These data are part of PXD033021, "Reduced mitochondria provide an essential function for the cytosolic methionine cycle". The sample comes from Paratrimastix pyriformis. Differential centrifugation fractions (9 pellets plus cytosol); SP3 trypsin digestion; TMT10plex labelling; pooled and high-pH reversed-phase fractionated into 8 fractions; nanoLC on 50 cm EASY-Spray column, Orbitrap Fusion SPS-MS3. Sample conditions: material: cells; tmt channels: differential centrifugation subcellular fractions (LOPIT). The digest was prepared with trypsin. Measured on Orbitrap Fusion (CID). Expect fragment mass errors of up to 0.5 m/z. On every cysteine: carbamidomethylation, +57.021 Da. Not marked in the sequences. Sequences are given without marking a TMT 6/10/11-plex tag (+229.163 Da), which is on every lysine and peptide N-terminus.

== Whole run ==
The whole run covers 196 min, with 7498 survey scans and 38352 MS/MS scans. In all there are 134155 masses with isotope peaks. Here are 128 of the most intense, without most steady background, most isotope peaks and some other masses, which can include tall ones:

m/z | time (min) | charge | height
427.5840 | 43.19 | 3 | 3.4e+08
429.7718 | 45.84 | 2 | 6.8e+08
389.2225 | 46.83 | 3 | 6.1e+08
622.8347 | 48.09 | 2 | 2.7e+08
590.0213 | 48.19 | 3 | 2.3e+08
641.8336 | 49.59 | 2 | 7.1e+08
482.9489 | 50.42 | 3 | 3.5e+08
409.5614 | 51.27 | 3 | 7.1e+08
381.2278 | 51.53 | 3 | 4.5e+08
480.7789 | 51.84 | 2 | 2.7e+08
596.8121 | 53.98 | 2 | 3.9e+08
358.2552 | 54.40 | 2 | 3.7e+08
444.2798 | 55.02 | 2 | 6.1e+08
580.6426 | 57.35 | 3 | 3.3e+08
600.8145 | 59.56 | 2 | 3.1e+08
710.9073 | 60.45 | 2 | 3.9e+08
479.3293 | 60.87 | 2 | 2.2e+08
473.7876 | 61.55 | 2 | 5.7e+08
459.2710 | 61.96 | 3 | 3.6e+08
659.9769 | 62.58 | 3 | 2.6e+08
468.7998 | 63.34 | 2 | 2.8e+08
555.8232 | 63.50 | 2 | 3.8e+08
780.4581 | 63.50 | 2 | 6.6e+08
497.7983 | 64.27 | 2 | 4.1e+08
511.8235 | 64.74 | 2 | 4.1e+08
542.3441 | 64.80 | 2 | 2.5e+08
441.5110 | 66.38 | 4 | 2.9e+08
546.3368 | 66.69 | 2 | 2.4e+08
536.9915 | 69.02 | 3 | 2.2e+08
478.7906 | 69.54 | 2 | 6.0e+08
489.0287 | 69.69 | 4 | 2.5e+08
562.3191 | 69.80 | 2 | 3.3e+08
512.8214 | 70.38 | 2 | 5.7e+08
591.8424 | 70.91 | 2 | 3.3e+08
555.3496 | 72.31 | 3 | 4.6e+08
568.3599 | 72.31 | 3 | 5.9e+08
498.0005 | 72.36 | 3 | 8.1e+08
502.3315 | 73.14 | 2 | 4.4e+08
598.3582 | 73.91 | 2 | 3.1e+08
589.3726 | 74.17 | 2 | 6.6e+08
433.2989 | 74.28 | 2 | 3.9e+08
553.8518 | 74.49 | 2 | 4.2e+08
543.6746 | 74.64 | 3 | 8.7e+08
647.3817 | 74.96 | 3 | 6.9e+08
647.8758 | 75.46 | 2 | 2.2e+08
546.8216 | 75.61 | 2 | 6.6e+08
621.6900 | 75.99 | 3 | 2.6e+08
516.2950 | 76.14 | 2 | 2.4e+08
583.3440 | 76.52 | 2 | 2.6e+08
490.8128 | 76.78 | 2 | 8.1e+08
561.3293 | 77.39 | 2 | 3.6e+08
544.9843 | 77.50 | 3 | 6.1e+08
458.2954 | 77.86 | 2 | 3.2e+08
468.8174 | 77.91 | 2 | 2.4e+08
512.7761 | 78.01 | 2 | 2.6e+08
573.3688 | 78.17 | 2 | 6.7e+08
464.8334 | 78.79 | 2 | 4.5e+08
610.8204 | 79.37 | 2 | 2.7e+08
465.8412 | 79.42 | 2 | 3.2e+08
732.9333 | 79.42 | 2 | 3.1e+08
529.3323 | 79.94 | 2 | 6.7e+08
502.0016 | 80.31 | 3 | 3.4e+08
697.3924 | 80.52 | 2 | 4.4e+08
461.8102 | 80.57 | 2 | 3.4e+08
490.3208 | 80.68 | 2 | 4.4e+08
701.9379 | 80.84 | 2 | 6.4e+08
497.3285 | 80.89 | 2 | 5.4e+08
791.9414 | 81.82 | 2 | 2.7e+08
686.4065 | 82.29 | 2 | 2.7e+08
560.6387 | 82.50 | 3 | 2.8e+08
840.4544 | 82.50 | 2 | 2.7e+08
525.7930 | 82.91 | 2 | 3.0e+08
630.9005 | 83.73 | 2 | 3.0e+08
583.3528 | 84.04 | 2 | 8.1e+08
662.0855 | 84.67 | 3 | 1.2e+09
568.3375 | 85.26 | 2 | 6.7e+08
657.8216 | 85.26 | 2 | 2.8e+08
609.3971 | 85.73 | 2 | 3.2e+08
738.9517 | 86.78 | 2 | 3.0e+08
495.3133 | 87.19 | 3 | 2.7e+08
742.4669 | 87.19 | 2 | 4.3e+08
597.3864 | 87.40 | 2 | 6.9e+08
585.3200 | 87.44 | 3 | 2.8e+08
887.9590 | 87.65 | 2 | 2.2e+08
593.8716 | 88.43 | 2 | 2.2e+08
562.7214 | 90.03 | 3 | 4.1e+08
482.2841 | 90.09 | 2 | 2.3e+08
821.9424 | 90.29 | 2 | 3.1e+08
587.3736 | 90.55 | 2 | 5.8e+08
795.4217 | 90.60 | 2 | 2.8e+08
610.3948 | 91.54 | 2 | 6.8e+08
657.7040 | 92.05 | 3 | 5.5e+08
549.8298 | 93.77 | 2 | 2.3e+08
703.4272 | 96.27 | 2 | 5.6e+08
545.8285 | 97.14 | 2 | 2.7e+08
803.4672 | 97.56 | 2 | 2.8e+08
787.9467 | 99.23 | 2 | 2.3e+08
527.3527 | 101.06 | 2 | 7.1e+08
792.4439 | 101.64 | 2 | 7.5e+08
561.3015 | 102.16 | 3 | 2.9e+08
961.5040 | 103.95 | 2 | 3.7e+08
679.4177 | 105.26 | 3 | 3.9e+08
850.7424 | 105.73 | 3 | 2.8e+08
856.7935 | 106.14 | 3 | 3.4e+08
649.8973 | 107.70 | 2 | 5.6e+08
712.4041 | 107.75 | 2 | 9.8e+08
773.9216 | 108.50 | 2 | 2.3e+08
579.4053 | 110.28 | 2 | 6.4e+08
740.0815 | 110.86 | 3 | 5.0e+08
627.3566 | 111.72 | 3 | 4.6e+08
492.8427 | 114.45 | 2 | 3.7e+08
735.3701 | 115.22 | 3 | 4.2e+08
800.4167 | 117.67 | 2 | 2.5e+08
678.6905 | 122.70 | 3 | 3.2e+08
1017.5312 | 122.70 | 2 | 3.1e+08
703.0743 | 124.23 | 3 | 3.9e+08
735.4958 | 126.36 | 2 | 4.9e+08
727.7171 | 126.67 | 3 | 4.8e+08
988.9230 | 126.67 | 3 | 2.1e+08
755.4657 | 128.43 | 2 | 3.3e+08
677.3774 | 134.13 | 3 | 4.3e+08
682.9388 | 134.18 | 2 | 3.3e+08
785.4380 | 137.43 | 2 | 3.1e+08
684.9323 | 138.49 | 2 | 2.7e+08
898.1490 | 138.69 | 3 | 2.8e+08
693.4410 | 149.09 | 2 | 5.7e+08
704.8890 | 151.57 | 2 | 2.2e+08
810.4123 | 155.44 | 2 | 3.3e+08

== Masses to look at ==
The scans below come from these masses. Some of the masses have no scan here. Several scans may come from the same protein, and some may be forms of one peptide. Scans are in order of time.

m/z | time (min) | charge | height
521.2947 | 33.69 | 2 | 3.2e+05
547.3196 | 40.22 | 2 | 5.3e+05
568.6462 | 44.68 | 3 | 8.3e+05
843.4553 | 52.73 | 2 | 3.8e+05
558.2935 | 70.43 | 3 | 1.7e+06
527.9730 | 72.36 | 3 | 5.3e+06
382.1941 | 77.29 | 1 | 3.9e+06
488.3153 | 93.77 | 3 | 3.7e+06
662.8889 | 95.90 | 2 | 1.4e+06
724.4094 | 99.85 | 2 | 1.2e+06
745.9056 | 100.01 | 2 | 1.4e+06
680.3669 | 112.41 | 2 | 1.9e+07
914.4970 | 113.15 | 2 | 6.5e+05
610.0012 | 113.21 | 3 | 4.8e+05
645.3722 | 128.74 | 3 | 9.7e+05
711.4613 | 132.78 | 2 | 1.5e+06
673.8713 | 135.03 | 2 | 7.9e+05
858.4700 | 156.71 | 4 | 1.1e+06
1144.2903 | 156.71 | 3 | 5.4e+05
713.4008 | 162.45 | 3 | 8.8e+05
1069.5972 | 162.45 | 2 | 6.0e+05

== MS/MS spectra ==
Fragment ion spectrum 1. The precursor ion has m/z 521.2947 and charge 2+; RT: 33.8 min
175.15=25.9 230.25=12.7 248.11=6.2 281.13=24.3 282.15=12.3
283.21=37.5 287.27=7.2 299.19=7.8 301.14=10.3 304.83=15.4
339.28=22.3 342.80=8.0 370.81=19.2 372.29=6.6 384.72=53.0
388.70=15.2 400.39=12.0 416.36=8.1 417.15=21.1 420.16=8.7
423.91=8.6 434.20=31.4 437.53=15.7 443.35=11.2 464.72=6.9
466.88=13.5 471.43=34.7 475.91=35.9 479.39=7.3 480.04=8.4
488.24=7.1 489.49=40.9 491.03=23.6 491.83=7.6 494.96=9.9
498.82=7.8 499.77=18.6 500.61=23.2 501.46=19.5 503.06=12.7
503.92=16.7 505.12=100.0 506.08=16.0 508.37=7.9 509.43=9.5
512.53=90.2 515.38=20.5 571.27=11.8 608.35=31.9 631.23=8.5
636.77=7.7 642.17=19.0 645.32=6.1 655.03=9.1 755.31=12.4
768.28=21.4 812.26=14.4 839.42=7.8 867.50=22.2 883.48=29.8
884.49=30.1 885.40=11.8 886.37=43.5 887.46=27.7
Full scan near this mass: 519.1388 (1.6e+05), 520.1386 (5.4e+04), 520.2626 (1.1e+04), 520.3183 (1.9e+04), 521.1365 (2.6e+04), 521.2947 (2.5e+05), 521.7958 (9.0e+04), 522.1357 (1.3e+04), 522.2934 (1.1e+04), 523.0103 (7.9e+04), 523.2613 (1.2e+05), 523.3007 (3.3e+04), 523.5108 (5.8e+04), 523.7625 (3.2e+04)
Top hit: GLAHCVR, probability 99%
Peak assignments: y1 = 175.15, y3 = 434.20, y4 = 571.27, y5 = 642.17, y6 = 755.31, b1 = 287.27, b2 = 400.39, b3 = 471.43, b4 = 608.35, b5 = 768.28, b5++ = 384.72, b6 = 867.50, y3-NH3 = 417.15, a2 = 372.29, a3 = 443.35, a6 = 839.42, parent-H2O++ = 512.53

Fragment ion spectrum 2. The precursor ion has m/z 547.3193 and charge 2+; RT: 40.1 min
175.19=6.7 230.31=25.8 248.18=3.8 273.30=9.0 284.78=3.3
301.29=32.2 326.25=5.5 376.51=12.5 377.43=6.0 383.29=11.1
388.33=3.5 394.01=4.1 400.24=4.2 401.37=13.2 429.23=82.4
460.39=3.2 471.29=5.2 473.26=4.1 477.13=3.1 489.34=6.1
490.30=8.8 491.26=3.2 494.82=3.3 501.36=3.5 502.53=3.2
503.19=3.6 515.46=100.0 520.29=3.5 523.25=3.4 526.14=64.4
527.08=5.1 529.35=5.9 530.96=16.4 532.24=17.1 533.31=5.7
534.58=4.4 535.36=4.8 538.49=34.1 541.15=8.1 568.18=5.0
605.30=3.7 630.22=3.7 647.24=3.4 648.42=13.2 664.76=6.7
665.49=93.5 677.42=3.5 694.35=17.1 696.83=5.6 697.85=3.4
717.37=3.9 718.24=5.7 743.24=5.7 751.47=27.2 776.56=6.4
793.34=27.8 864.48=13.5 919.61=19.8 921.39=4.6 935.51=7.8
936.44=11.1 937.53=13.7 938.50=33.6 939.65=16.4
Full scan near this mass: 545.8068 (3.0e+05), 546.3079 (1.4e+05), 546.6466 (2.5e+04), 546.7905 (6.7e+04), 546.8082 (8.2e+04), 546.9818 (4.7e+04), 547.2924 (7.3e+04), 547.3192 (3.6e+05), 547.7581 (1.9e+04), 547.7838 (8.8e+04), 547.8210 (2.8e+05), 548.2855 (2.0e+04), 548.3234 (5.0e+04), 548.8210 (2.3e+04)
Top hit: AQPPAGPAR, probability 99%
Peak assignments: y1 = 175.19, y4 = 400.24, y5 = 471.29, y6 = 568.18, y7 = 665.49, y8 = 793.34, b1 = 301.29, b2 = 429.23, b3 = 526.14, b5 = 694.35, b6 = 751.47, b8 = 919.61, y3-NH3 = 326.25, y4-NH3 = 383.29, y7-NH3 = 648.42, b4-H2O = 605.30, b5-NH3 = 677.42, a1 = 273.30, a2 = 401.37, parent-H2O++ = 538.49, b3 isotope = 527.08

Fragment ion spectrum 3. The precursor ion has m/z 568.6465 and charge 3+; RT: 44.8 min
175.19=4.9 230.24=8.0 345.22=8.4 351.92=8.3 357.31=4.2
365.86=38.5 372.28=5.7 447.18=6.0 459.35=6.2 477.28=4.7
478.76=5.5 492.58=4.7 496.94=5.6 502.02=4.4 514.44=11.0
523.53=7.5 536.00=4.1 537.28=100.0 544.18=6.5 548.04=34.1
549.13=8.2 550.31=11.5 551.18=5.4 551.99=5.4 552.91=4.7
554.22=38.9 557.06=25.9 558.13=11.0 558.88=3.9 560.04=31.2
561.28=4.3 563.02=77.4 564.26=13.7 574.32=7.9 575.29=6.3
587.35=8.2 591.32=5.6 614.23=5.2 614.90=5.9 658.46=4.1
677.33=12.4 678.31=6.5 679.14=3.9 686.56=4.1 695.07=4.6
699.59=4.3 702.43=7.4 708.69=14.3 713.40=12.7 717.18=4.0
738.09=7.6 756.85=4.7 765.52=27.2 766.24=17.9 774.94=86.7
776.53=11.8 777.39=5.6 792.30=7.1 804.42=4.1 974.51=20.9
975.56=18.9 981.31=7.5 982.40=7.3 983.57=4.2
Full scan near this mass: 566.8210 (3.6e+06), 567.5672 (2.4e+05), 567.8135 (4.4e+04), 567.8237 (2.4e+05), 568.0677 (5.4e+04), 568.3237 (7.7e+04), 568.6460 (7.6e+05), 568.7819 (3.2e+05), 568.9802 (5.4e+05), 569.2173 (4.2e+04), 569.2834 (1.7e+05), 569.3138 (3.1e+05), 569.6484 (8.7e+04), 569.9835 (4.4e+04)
Top hit: AASDRPTVISSTNR, probability 99%
Peak assignments: y1 = 175.19, y4 = 477.28, y6 = 677.33, y7 = 776.53, y9 = 974.51, b4 = 574.32, b5++ = 365.86, b8++ = 514.44, b12++ = 708.69, b13++ = 765.52, b5-NH3 = 713.40, parent-H2O+++ = 563.02, y6 isotope = 678.31, y7 isotope = 777.39

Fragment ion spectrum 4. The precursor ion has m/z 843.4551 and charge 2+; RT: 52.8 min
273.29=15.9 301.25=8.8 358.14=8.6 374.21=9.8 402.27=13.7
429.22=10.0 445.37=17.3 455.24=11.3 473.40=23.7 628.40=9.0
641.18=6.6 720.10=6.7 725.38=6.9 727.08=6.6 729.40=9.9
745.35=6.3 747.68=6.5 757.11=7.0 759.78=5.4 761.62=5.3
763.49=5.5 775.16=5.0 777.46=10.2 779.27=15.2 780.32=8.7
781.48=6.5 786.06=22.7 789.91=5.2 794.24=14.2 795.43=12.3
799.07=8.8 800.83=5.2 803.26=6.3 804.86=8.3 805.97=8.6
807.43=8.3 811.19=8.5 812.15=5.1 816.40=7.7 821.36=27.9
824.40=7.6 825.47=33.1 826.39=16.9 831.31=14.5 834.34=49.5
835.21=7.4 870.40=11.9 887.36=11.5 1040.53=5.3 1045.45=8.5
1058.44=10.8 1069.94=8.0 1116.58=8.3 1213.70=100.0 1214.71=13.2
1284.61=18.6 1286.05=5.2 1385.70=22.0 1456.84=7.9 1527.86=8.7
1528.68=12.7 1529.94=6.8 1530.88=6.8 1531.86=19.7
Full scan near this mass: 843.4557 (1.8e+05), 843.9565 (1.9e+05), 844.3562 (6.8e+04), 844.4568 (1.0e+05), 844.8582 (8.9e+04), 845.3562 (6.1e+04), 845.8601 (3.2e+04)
Top hit: ATAPASAASTPTSPAR, probability 99%
Peak assignments: y6 = 628.40, y7 = 729.40, y8 = 816.40, y9 = 887.36, y11 = 1045.45, y12 = 1116.58, y13 = 1213.70, y14 = 1284.61, y15 = 1385.70, b1 = 301.25, b2 = 402.27, b3 = 473.40, b5 = 641.18, b8 = 870.40, b10 = 1058.44, b3-H2O = 455.24, b10-H2O = 1040.53, a1 = 273.29, a2 = 374.21, a3 = 445.37, parent-H2O++ = 834.34, y13 isotope = 1214.71

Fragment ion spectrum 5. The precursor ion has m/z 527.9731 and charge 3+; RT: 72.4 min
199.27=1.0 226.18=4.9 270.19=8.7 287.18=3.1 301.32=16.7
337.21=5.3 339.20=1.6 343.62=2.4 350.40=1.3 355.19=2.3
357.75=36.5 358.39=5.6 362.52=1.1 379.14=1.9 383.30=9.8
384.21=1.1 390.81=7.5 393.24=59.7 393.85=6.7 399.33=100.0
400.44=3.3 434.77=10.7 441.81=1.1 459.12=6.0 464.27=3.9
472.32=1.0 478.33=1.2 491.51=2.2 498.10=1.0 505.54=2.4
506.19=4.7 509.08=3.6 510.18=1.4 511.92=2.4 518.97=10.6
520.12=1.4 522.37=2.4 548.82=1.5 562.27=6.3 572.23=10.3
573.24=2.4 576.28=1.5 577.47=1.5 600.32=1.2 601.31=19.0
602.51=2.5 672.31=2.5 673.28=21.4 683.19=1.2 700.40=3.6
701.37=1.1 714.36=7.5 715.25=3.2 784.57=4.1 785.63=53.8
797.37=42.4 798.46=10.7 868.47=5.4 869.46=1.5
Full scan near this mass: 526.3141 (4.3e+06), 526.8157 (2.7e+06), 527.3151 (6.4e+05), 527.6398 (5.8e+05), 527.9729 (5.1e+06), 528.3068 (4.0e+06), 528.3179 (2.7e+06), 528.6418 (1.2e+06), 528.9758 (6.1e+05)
Top hit: YAHLAPQIVNAR, probability 99%
Peak assignments: y4 = 459.12, y5 = 572.23, y6 = 700.40, y7 = 797.37, y7++ = 399.33, y8 = 868.47, y8++ = 434.77, y9++ = 491.51, b1 = 393.24, b2 = 464.27, b3 = 601.31, b3++ = 301.32, b4 = 714.36, b4++ = 357.75, b8++ = 562.27, b3 isotope = 602.51, y6 isotope = 701.37, b4 isotope = 715.25, y7 isotope = 798.46, y8 isotope = 869.46

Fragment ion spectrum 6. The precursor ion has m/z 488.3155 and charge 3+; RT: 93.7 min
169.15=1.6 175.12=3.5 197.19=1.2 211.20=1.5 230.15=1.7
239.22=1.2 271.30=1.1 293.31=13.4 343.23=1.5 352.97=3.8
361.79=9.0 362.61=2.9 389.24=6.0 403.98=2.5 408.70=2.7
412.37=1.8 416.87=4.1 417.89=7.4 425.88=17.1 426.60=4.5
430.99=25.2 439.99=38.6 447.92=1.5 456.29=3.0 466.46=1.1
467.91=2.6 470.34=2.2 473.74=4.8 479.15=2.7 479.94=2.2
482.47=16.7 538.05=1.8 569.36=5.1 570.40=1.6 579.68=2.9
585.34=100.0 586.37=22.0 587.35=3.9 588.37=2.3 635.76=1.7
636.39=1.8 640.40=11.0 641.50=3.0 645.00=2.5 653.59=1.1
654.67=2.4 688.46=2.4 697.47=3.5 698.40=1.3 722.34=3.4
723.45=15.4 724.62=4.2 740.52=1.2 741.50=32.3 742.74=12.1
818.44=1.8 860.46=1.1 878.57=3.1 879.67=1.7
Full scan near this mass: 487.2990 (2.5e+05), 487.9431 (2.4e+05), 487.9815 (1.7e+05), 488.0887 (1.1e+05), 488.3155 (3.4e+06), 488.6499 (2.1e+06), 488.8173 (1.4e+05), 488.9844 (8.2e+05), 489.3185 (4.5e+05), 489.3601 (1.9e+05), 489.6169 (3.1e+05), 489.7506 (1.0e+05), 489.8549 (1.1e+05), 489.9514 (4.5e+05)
Top hit: LLLATHPVTLR, probability 99%
Peak assignments: y1 = 175.12, y3 = 389.24, y5 = 585.34, y5++ = 293.31, y6 = 722.34, y6++ = 361.79, b2 = 456.29, b3 = 569.36, b4 = 640.40, b5 = 741.50, b6 = 878.57, b6++ = 439.99, b10++ = 645.00, y4-H2O = 470.34, b5-H2O = 723.45, b6-H2O++ = 430.99, parent-H2O+++ = 482.47, b3 isotope = 570.40, y5 isotope = 586.37, b4 isotope = 641.50, b5-H2O isotope = 724.62, b6 isotope = 879.67

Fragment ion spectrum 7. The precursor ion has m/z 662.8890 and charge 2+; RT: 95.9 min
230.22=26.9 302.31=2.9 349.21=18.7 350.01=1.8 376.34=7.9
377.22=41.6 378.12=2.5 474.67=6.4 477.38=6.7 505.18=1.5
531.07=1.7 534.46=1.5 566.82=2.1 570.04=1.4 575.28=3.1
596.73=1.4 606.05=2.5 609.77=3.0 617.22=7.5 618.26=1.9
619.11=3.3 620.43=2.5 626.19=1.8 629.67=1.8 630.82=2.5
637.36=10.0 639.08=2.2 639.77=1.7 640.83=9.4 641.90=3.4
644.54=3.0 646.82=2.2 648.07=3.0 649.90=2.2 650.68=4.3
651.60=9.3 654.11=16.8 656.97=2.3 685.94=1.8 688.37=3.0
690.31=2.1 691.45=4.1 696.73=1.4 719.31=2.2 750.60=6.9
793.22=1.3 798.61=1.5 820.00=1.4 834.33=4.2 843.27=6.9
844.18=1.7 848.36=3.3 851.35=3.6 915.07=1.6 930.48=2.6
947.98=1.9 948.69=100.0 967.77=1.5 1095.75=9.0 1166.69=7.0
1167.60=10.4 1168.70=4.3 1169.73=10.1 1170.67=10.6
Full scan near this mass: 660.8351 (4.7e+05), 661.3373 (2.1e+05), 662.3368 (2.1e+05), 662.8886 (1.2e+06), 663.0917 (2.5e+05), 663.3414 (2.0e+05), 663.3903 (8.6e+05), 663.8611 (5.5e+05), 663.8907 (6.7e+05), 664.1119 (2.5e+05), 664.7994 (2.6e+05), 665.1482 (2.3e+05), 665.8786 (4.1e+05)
Top hit: FPTLCTK, probability 99%
Peak assignments: y1 = 376.34, y2 = 477.38, y3 = 637.36, y4 = 750.60, y6 = 948.69, b1 = 377.22, b3 = 575.28, b4 = 688.37, b5 = 848.36, y3-NH3 = 620.43, y6-H2O = 930.48, a1 = 349.21, parent-H2O++ = 654.11, b1 isotope = 378.12

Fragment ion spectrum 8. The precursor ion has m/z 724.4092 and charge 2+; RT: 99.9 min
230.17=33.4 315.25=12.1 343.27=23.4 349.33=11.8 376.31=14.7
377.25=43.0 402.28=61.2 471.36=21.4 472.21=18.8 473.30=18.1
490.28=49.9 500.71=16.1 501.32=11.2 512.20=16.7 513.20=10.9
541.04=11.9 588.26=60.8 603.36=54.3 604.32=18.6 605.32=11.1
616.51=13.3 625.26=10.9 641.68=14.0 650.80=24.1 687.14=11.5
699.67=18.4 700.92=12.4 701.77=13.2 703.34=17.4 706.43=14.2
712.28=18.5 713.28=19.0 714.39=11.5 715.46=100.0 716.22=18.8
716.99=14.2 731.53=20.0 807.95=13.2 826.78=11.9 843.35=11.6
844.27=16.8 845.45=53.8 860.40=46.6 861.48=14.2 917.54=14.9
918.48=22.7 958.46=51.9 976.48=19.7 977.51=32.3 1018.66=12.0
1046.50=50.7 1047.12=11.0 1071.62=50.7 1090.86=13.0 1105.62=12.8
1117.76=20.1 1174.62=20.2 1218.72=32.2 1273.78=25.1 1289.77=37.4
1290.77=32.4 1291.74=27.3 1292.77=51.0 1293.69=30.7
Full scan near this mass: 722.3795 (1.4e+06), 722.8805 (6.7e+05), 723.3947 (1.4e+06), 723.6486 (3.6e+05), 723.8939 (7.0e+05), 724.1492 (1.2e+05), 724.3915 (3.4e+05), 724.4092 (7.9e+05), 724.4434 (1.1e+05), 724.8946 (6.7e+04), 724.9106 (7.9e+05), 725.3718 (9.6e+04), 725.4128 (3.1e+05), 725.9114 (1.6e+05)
Top hit: FLLQEGEAGVR, probability 99%
Peak assignments: y4 = 402.28, y6 = 588.26, y8 = 845.45, y9 = 958.46, y10 = 1071.62, b1 = 377.25, b2 = 490.28, b3 = 603.36, b4 = 731.53, b5 = 860.40, b6 = 917.54, b7 = 1046.50, b9 = 1174.62, b10 = 1273.78, a1 = 349.33, parent-H2O++ = 715.46, b3 isotope = 604.32, b5 isotope = 861.48

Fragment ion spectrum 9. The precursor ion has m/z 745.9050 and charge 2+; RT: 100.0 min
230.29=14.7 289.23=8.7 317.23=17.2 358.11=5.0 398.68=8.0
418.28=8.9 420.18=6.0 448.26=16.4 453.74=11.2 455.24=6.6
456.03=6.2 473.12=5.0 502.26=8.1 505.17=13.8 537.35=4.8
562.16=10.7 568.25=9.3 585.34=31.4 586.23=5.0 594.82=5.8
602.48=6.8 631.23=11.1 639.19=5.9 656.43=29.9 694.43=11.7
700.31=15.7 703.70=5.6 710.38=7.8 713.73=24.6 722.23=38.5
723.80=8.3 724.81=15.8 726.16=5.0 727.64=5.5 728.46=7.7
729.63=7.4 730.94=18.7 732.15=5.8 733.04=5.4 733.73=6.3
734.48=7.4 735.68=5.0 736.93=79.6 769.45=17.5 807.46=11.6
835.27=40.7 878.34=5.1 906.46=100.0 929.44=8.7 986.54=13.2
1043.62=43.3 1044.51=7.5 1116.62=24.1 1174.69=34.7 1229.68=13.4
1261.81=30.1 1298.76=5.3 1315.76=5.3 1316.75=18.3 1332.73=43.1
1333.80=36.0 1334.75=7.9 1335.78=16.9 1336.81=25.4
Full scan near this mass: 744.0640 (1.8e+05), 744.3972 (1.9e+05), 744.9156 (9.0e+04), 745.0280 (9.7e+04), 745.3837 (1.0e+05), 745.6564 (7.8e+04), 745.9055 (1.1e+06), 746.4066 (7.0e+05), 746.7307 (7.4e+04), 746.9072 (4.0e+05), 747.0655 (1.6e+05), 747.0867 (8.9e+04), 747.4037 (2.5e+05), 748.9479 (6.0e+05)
Top hit: SMGGCIAPLISR, probability 99%
Peak assignments: y5 = 585.34, y6 = 656.43, y7 = 769.45, y8 = 929.44, y9 = 986.54, y10 = 1043.62, y11 = 1174.69, b1 = 317.23, b2 = 448.26, b3 = 505.17, b4 = 562.16, b5 = 722.23, b7 = 906.46, b9 = 1116.62, b10 = 1229.68, b11 = 1316.75, b11-H2O = 1298.76, a1 = 289.23, a2 = 420.18, a5 = 694.43, a6 = 807.46, parent-H2O++ = 736.93, y5 isotope = 586.23, y10 isotope = 1044.51

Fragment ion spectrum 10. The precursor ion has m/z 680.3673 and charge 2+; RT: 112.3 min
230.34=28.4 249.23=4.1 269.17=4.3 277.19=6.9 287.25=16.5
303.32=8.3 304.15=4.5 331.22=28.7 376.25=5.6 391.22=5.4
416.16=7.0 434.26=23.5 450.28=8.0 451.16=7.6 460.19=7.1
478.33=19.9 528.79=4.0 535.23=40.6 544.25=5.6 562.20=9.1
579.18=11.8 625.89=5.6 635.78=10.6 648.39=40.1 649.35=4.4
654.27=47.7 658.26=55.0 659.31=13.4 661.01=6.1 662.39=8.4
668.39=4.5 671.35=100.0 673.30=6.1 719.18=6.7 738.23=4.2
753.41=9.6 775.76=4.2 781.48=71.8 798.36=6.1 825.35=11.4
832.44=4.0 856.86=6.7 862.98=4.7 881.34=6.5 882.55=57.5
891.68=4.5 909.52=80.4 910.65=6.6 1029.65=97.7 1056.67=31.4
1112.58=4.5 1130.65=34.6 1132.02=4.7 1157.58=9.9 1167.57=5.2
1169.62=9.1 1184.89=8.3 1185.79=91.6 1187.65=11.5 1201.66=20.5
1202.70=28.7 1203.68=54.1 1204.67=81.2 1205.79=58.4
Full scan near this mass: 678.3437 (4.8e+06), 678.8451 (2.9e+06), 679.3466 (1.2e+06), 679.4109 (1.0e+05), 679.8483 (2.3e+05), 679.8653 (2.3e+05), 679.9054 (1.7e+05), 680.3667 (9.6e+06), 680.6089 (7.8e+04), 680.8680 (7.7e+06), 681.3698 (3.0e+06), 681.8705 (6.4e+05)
Top hit: TFGFVQFER, probability 99%
Peak assignments: y4 = 579.18, y6 = 825.35, y7 = 882.55, y8 = 1029.65, b1 = 331.22, b2 = 478.33, b3 = 535.23, b5 = 781.48, b6 = 909.52, b7 = 1056.67, b8 = 1185.79, y2-NH3 = 287.25, y3-NH3 = 434.26, y4-NH3 = 562.20, b2-H2O = 460.19, b6-H2O = 891.68, b8-H2O = 1167.57, a1 = 303.32, a2 = 450.28, a5 = 753.41, a8 = 1157.58, parent-H2O++ = 671.35, b6 isotope = 910.65

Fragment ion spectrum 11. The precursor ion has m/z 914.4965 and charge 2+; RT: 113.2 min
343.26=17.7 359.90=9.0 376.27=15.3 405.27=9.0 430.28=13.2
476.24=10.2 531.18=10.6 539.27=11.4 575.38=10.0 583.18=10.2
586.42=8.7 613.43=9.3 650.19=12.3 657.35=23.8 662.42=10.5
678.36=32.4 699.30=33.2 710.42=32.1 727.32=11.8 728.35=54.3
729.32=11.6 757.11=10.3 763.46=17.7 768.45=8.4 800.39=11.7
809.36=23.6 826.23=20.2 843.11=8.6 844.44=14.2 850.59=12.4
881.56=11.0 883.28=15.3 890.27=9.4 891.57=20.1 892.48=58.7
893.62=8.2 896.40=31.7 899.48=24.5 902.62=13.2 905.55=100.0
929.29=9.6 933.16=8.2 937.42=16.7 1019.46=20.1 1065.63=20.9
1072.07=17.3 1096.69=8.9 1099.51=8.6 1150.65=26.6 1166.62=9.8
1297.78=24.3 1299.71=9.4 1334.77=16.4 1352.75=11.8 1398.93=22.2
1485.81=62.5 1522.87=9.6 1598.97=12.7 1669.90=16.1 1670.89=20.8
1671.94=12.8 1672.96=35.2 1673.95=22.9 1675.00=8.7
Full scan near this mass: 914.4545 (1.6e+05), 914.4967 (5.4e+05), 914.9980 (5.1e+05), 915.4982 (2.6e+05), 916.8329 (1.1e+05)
Top hit: LSTFMQQTSVSTLR, probability 99%
Peak assignments: y4 = 476.24, y5 = 575.38, y6 = 662.42, y7 = 763.46, y8 = 891.57, y9 = 1019.46, y10 = 1150.65, y11 = 1297.78, y12 = 1398.93, y13 = 1485.81, b1 = 343.26, b2 = 430.28, b3 = 531.18, b4 = 678.36, b5 = 809.36, b6 = 937.42, b7 = 1065.63, b8 = 1166.62, b10 = 1352.75, b10-H2O = 1334.77, b12-H2O = 1522.87, parent-H2O++ = 905.55

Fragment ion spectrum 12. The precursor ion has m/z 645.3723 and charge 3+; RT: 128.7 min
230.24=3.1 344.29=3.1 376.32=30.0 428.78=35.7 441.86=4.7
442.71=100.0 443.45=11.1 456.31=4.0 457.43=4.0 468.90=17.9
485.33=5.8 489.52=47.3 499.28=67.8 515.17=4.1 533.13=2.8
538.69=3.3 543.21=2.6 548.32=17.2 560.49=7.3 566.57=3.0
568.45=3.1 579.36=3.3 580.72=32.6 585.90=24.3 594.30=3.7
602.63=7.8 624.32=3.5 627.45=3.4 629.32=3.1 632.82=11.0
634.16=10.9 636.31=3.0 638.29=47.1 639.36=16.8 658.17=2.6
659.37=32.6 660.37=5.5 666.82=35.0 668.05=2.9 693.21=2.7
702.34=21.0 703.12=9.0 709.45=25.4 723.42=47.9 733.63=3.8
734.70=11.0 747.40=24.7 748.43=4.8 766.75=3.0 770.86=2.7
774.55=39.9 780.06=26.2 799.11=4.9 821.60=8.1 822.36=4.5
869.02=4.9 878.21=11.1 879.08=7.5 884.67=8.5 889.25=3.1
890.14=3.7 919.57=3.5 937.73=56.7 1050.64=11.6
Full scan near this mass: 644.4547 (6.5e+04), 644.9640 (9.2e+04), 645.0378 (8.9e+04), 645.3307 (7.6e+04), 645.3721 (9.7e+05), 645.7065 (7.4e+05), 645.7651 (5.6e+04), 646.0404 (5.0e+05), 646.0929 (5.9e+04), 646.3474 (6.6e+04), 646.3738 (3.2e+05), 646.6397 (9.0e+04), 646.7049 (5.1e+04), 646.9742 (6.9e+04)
Top hit: MICLHLYDGLLK, probability 99%
Peak assignments: y1 = 376.32, y2 = 489.52, y3 = 602.63, y4 = 659.37, y5 = 774.55, y6 = 937.73, y7 = 1050.64, y8++ = 594.30, b4 = 747.40, b5++ = 442.71, b6++ = 499.28, b7++ = 580.72, b8++ = 638.29, b9++ = 666.82, b10++ = 723.42, b11++ = 780.06, y6-H2O = 919.57, b2-H2O = 456.31, y4 isotope = 660.37, b4 isotope = 748.43

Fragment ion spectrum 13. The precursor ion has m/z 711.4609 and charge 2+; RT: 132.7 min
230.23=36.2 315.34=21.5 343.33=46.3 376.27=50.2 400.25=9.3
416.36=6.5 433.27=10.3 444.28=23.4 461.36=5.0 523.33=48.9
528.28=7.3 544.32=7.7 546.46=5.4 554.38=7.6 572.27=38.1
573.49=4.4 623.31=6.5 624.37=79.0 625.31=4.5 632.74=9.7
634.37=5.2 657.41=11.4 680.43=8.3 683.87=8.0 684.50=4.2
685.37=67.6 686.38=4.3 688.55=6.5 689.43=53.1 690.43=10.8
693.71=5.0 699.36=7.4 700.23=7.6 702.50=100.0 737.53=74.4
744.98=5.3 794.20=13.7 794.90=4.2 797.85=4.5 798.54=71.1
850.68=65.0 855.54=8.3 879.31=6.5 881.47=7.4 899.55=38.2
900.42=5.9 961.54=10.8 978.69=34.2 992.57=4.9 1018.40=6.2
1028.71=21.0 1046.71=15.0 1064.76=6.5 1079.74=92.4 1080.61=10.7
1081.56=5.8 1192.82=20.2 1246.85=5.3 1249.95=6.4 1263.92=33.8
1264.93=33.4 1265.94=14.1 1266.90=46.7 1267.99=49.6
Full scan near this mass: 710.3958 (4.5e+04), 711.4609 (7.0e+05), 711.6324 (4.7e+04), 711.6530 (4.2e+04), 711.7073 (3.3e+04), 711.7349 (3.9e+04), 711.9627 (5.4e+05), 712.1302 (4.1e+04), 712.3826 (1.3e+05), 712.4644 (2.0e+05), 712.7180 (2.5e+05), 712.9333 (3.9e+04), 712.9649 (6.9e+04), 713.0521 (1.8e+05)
Top hit: LTQLLTFK, probability 99%
Peak assignments: y1 = 376.27, y2 = 523.33, y3 = 624.37, y4 = 737.53, y5 = 850.68, y6 = 978.69, y7 = 1079.74, b1 = 343.33, b2 = 444.28, b3 = 572.27, b4 = 685.37, b5 = 798.54, b6 = 899.55, b7 = 1046.71, y6-NH3 = 961.54, b3-H2O = 554.38, b6-H2O = 881.47, b7-H2O = 1028.71, a1 = 315.34, a2 = 416.36, a3 = 544.32, a4 = 657.41, parent-H2O++ = 702.50, y3 isotope = 625.31, b4 isotope = 686.38, b6 isotope = 900.42, y7 isotope = 1080.61

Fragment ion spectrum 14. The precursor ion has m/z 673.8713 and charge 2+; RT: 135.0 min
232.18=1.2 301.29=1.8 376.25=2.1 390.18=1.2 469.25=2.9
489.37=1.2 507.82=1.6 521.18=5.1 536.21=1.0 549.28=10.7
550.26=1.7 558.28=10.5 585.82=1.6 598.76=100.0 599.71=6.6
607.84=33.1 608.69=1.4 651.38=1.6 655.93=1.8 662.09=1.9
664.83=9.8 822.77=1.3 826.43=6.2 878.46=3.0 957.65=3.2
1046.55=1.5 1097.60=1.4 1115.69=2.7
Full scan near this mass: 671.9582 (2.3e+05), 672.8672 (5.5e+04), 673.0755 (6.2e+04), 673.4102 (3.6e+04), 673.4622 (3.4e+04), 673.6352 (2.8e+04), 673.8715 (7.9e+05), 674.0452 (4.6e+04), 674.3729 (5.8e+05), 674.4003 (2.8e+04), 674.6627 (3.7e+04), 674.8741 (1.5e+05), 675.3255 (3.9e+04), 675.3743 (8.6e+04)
Top hit: APAPLFMGTVN, probability 90%
Peak assignments: y2 = 232.18, y4 = 390.18, y5 = 521.18, y8 = 878.46, b3 = 469.25, b6 = 826.43, b7 = 957.65, b9 = 1115.69, b4-NH3 = 549.28, parent-H2O++ = 664.83, b4-NH3 isotope = 550.26

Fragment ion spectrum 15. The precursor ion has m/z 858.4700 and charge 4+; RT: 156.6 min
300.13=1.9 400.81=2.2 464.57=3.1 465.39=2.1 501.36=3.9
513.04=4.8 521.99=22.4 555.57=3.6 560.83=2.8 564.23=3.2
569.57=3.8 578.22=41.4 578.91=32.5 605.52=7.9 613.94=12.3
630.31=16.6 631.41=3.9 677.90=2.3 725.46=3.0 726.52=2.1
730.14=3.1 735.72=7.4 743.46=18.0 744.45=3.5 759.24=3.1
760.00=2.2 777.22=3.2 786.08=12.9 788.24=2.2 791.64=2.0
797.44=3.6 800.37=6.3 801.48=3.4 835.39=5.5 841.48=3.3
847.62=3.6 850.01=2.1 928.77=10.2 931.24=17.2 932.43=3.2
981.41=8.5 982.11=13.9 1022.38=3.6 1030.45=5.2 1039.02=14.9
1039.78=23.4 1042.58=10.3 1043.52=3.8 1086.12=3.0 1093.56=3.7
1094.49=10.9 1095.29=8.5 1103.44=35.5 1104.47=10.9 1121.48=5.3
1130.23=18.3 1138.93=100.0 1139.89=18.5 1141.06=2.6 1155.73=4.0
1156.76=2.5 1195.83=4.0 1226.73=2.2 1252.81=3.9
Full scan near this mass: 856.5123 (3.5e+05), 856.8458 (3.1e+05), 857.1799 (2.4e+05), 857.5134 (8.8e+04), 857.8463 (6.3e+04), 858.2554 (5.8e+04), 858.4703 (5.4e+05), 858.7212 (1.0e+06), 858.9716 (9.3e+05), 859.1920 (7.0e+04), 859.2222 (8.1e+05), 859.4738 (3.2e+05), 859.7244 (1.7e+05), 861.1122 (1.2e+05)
Top hit: ATVEIGQNIAQDTFPVLVLVAPNDHVVDAR, probability 90%
Peak assignments: y9 = 1022.38, y10 = 1093.56, y17++ = 931.24, y18++ = 981.41, y19++ = 1039.02, y20++ = 1103.44, y21++ = 1138.93, b3 = 501.36, b4 = 630.31, b5 = 743.46, b8 = 1042.58, b8++ = 521.99, b9 = 1155.73, b9++ = 578.22, b10 = 1226.73, b10++ = 613.94, b13++ = 786.08, b5-H2O = 725.46, b7 or y26-H2O+++ = 928.77, y20-H2O++ or y20-NH3++ = 1094.49, b4 isotope = 631.41, b5 isotope = 744.45, b8 isotope = 1043.52, b9 isotope = 1156.76

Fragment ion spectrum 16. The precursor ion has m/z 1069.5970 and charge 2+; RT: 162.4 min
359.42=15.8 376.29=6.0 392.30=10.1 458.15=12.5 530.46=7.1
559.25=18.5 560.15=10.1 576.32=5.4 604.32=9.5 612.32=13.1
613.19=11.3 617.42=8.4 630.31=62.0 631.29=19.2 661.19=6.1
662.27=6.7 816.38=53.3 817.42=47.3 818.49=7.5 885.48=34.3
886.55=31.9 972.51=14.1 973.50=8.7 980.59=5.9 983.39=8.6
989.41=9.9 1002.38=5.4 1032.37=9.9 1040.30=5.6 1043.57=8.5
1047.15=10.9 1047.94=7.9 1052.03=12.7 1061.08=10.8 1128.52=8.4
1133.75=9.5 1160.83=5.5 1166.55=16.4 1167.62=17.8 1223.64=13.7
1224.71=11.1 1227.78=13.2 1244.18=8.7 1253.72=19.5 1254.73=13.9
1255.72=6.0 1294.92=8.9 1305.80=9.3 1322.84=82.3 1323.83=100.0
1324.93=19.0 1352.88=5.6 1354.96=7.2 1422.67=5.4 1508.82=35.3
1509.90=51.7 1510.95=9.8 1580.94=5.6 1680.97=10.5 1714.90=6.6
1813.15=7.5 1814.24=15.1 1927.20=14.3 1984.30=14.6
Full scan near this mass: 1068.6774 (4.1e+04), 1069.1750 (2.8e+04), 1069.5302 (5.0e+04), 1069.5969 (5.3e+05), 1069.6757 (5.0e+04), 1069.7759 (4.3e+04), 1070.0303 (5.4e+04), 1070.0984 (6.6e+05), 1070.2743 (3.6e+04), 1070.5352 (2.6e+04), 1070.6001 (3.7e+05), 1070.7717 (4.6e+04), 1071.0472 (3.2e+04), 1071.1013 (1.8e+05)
Top hit: EVTAPGTPLAGVPFFVLGH, probability 99%
Peak assignments: y7 = 816.38, y9 = 972.51, y10 = 1043.57, y12 = 1253.72, y15 = 1508.82, y17 = 1680.97, b2 = 458.15, b3 = 559.25, b4 = 630.31, b7 = 885.48, b10 = 1166.55, b11 = 1223.64, b12 = 1322.84, b16 = 1813.15, b4-H2O = 612.32, b4 isotope = 631.29, y9 isotope = 973.50, b11 isotope = 1224.71, y12 isotope = 1254.73

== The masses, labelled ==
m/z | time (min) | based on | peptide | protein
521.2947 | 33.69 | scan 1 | GLAHCVR | Vacuolar protein sorting-associated protein vps13 (A0ABQ8UCD0)
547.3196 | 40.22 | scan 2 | AQPPAGPAR | DNA damage-binding protein 1 (A0ABQ8UL21)
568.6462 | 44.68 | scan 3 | AASDRPTVISSTNR | DNA damage-binding protein 1 (A0ABQ8UL21)
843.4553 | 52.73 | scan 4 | ATAPASAASTPTSPAR | Vacuolar protein sorting-associated protein vps13 (A0ABQ8UCD0)
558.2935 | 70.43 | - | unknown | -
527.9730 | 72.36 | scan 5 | YAHLAPQIVNAR | Alpha/beta hydrolase (A0ABQ8UHB1)
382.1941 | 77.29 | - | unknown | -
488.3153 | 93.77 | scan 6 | LLLATHPVTLR | DNA damage-binding protein 1 (A0ABQ8UL21)
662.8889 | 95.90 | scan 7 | FPTLCTK | Vacuolar protein sorting-associated protein vps13 (A0ABQ8UCD0)
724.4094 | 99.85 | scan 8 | FLLQEGEAGVR | Vacuolar protein sorting-associated protein vps13 (A0ABQ8UCD0)
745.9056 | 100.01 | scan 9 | SMGGCIAPLISR | Alpha/beta hydrolase (A0ABQ8UHB1)
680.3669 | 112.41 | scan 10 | TFGFVQFER | RNA recognition motif domain (A0ABQ8UXD5)
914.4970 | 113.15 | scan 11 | LSTFMQQTSVSTLR | Vacuolar protein sorting-associated protein vps13 (A0ABQ8UCD0)
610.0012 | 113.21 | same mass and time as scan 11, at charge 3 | LSTFMQQTSVSTLR | Vacuolar protein sorting-associated protein vps13 (A0ABQ8UCD0)
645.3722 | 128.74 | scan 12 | MICLHLYDGLLK | DNA damage-binding protein 1 (A0ABQ8UL21)
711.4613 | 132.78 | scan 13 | LTQLLTFK | Vacuolar protein sorting-associated protein vps13 (A0ABQ8UCD0)
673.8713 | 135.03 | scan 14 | APAPLFMGTVN | Vacuolar protein sorting-associated protein vps13 (A0ABQ8UCD0)
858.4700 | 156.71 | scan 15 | ATVEIGQNIAQDTFPVLVLVAPNDHVVDAR | Alpha/beta hydrolase (A0ABQ8UHB1)
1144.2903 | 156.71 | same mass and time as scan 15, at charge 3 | ATVEIGQNIAQDTFPVLVLVAPNDHVVDAR | Alpha/beta hydrolase (A0ABQ8UHB1)
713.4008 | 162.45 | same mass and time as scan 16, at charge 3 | EVTAPGTPLAGVPFFVLGH | Alpha/beta hydrolase (A0ABQ8UHB1)
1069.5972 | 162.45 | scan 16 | EVTAPGTPLAGVPFFVLGH | Alpha/beta hydrolase (A0ABQ8UHB1)

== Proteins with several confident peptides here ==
- Scans 1, 4, 7, 8, 11, 13 and 14: 7 peptides of Vacuolar protein sorting-associated protein vps13 (PAPYR_9287, A0ABQ8UCD0). These scans cover residues 374-384, 585-592, 701-707, 751-764, 1107-1122, 1869-1879 and 1889-1895 of its 2165 residues.
- Scans 2, 3, 6 and 12: 4 peptides of DNA damage-binding protein 1 (PAPYR_6140, A0ABQ8UL21). These scans cover residues 127-138, 596-604, 678-688 and 700-713 of its 1175 residues.
- Scans 5, 9, 15 and 16: 4 peptides of Alpha/beta hydrolase (PAPYR_7839, A0ABQ8UHB1). These scans cover residues 53-64, 103-133 and 215-244 of its 292 residues.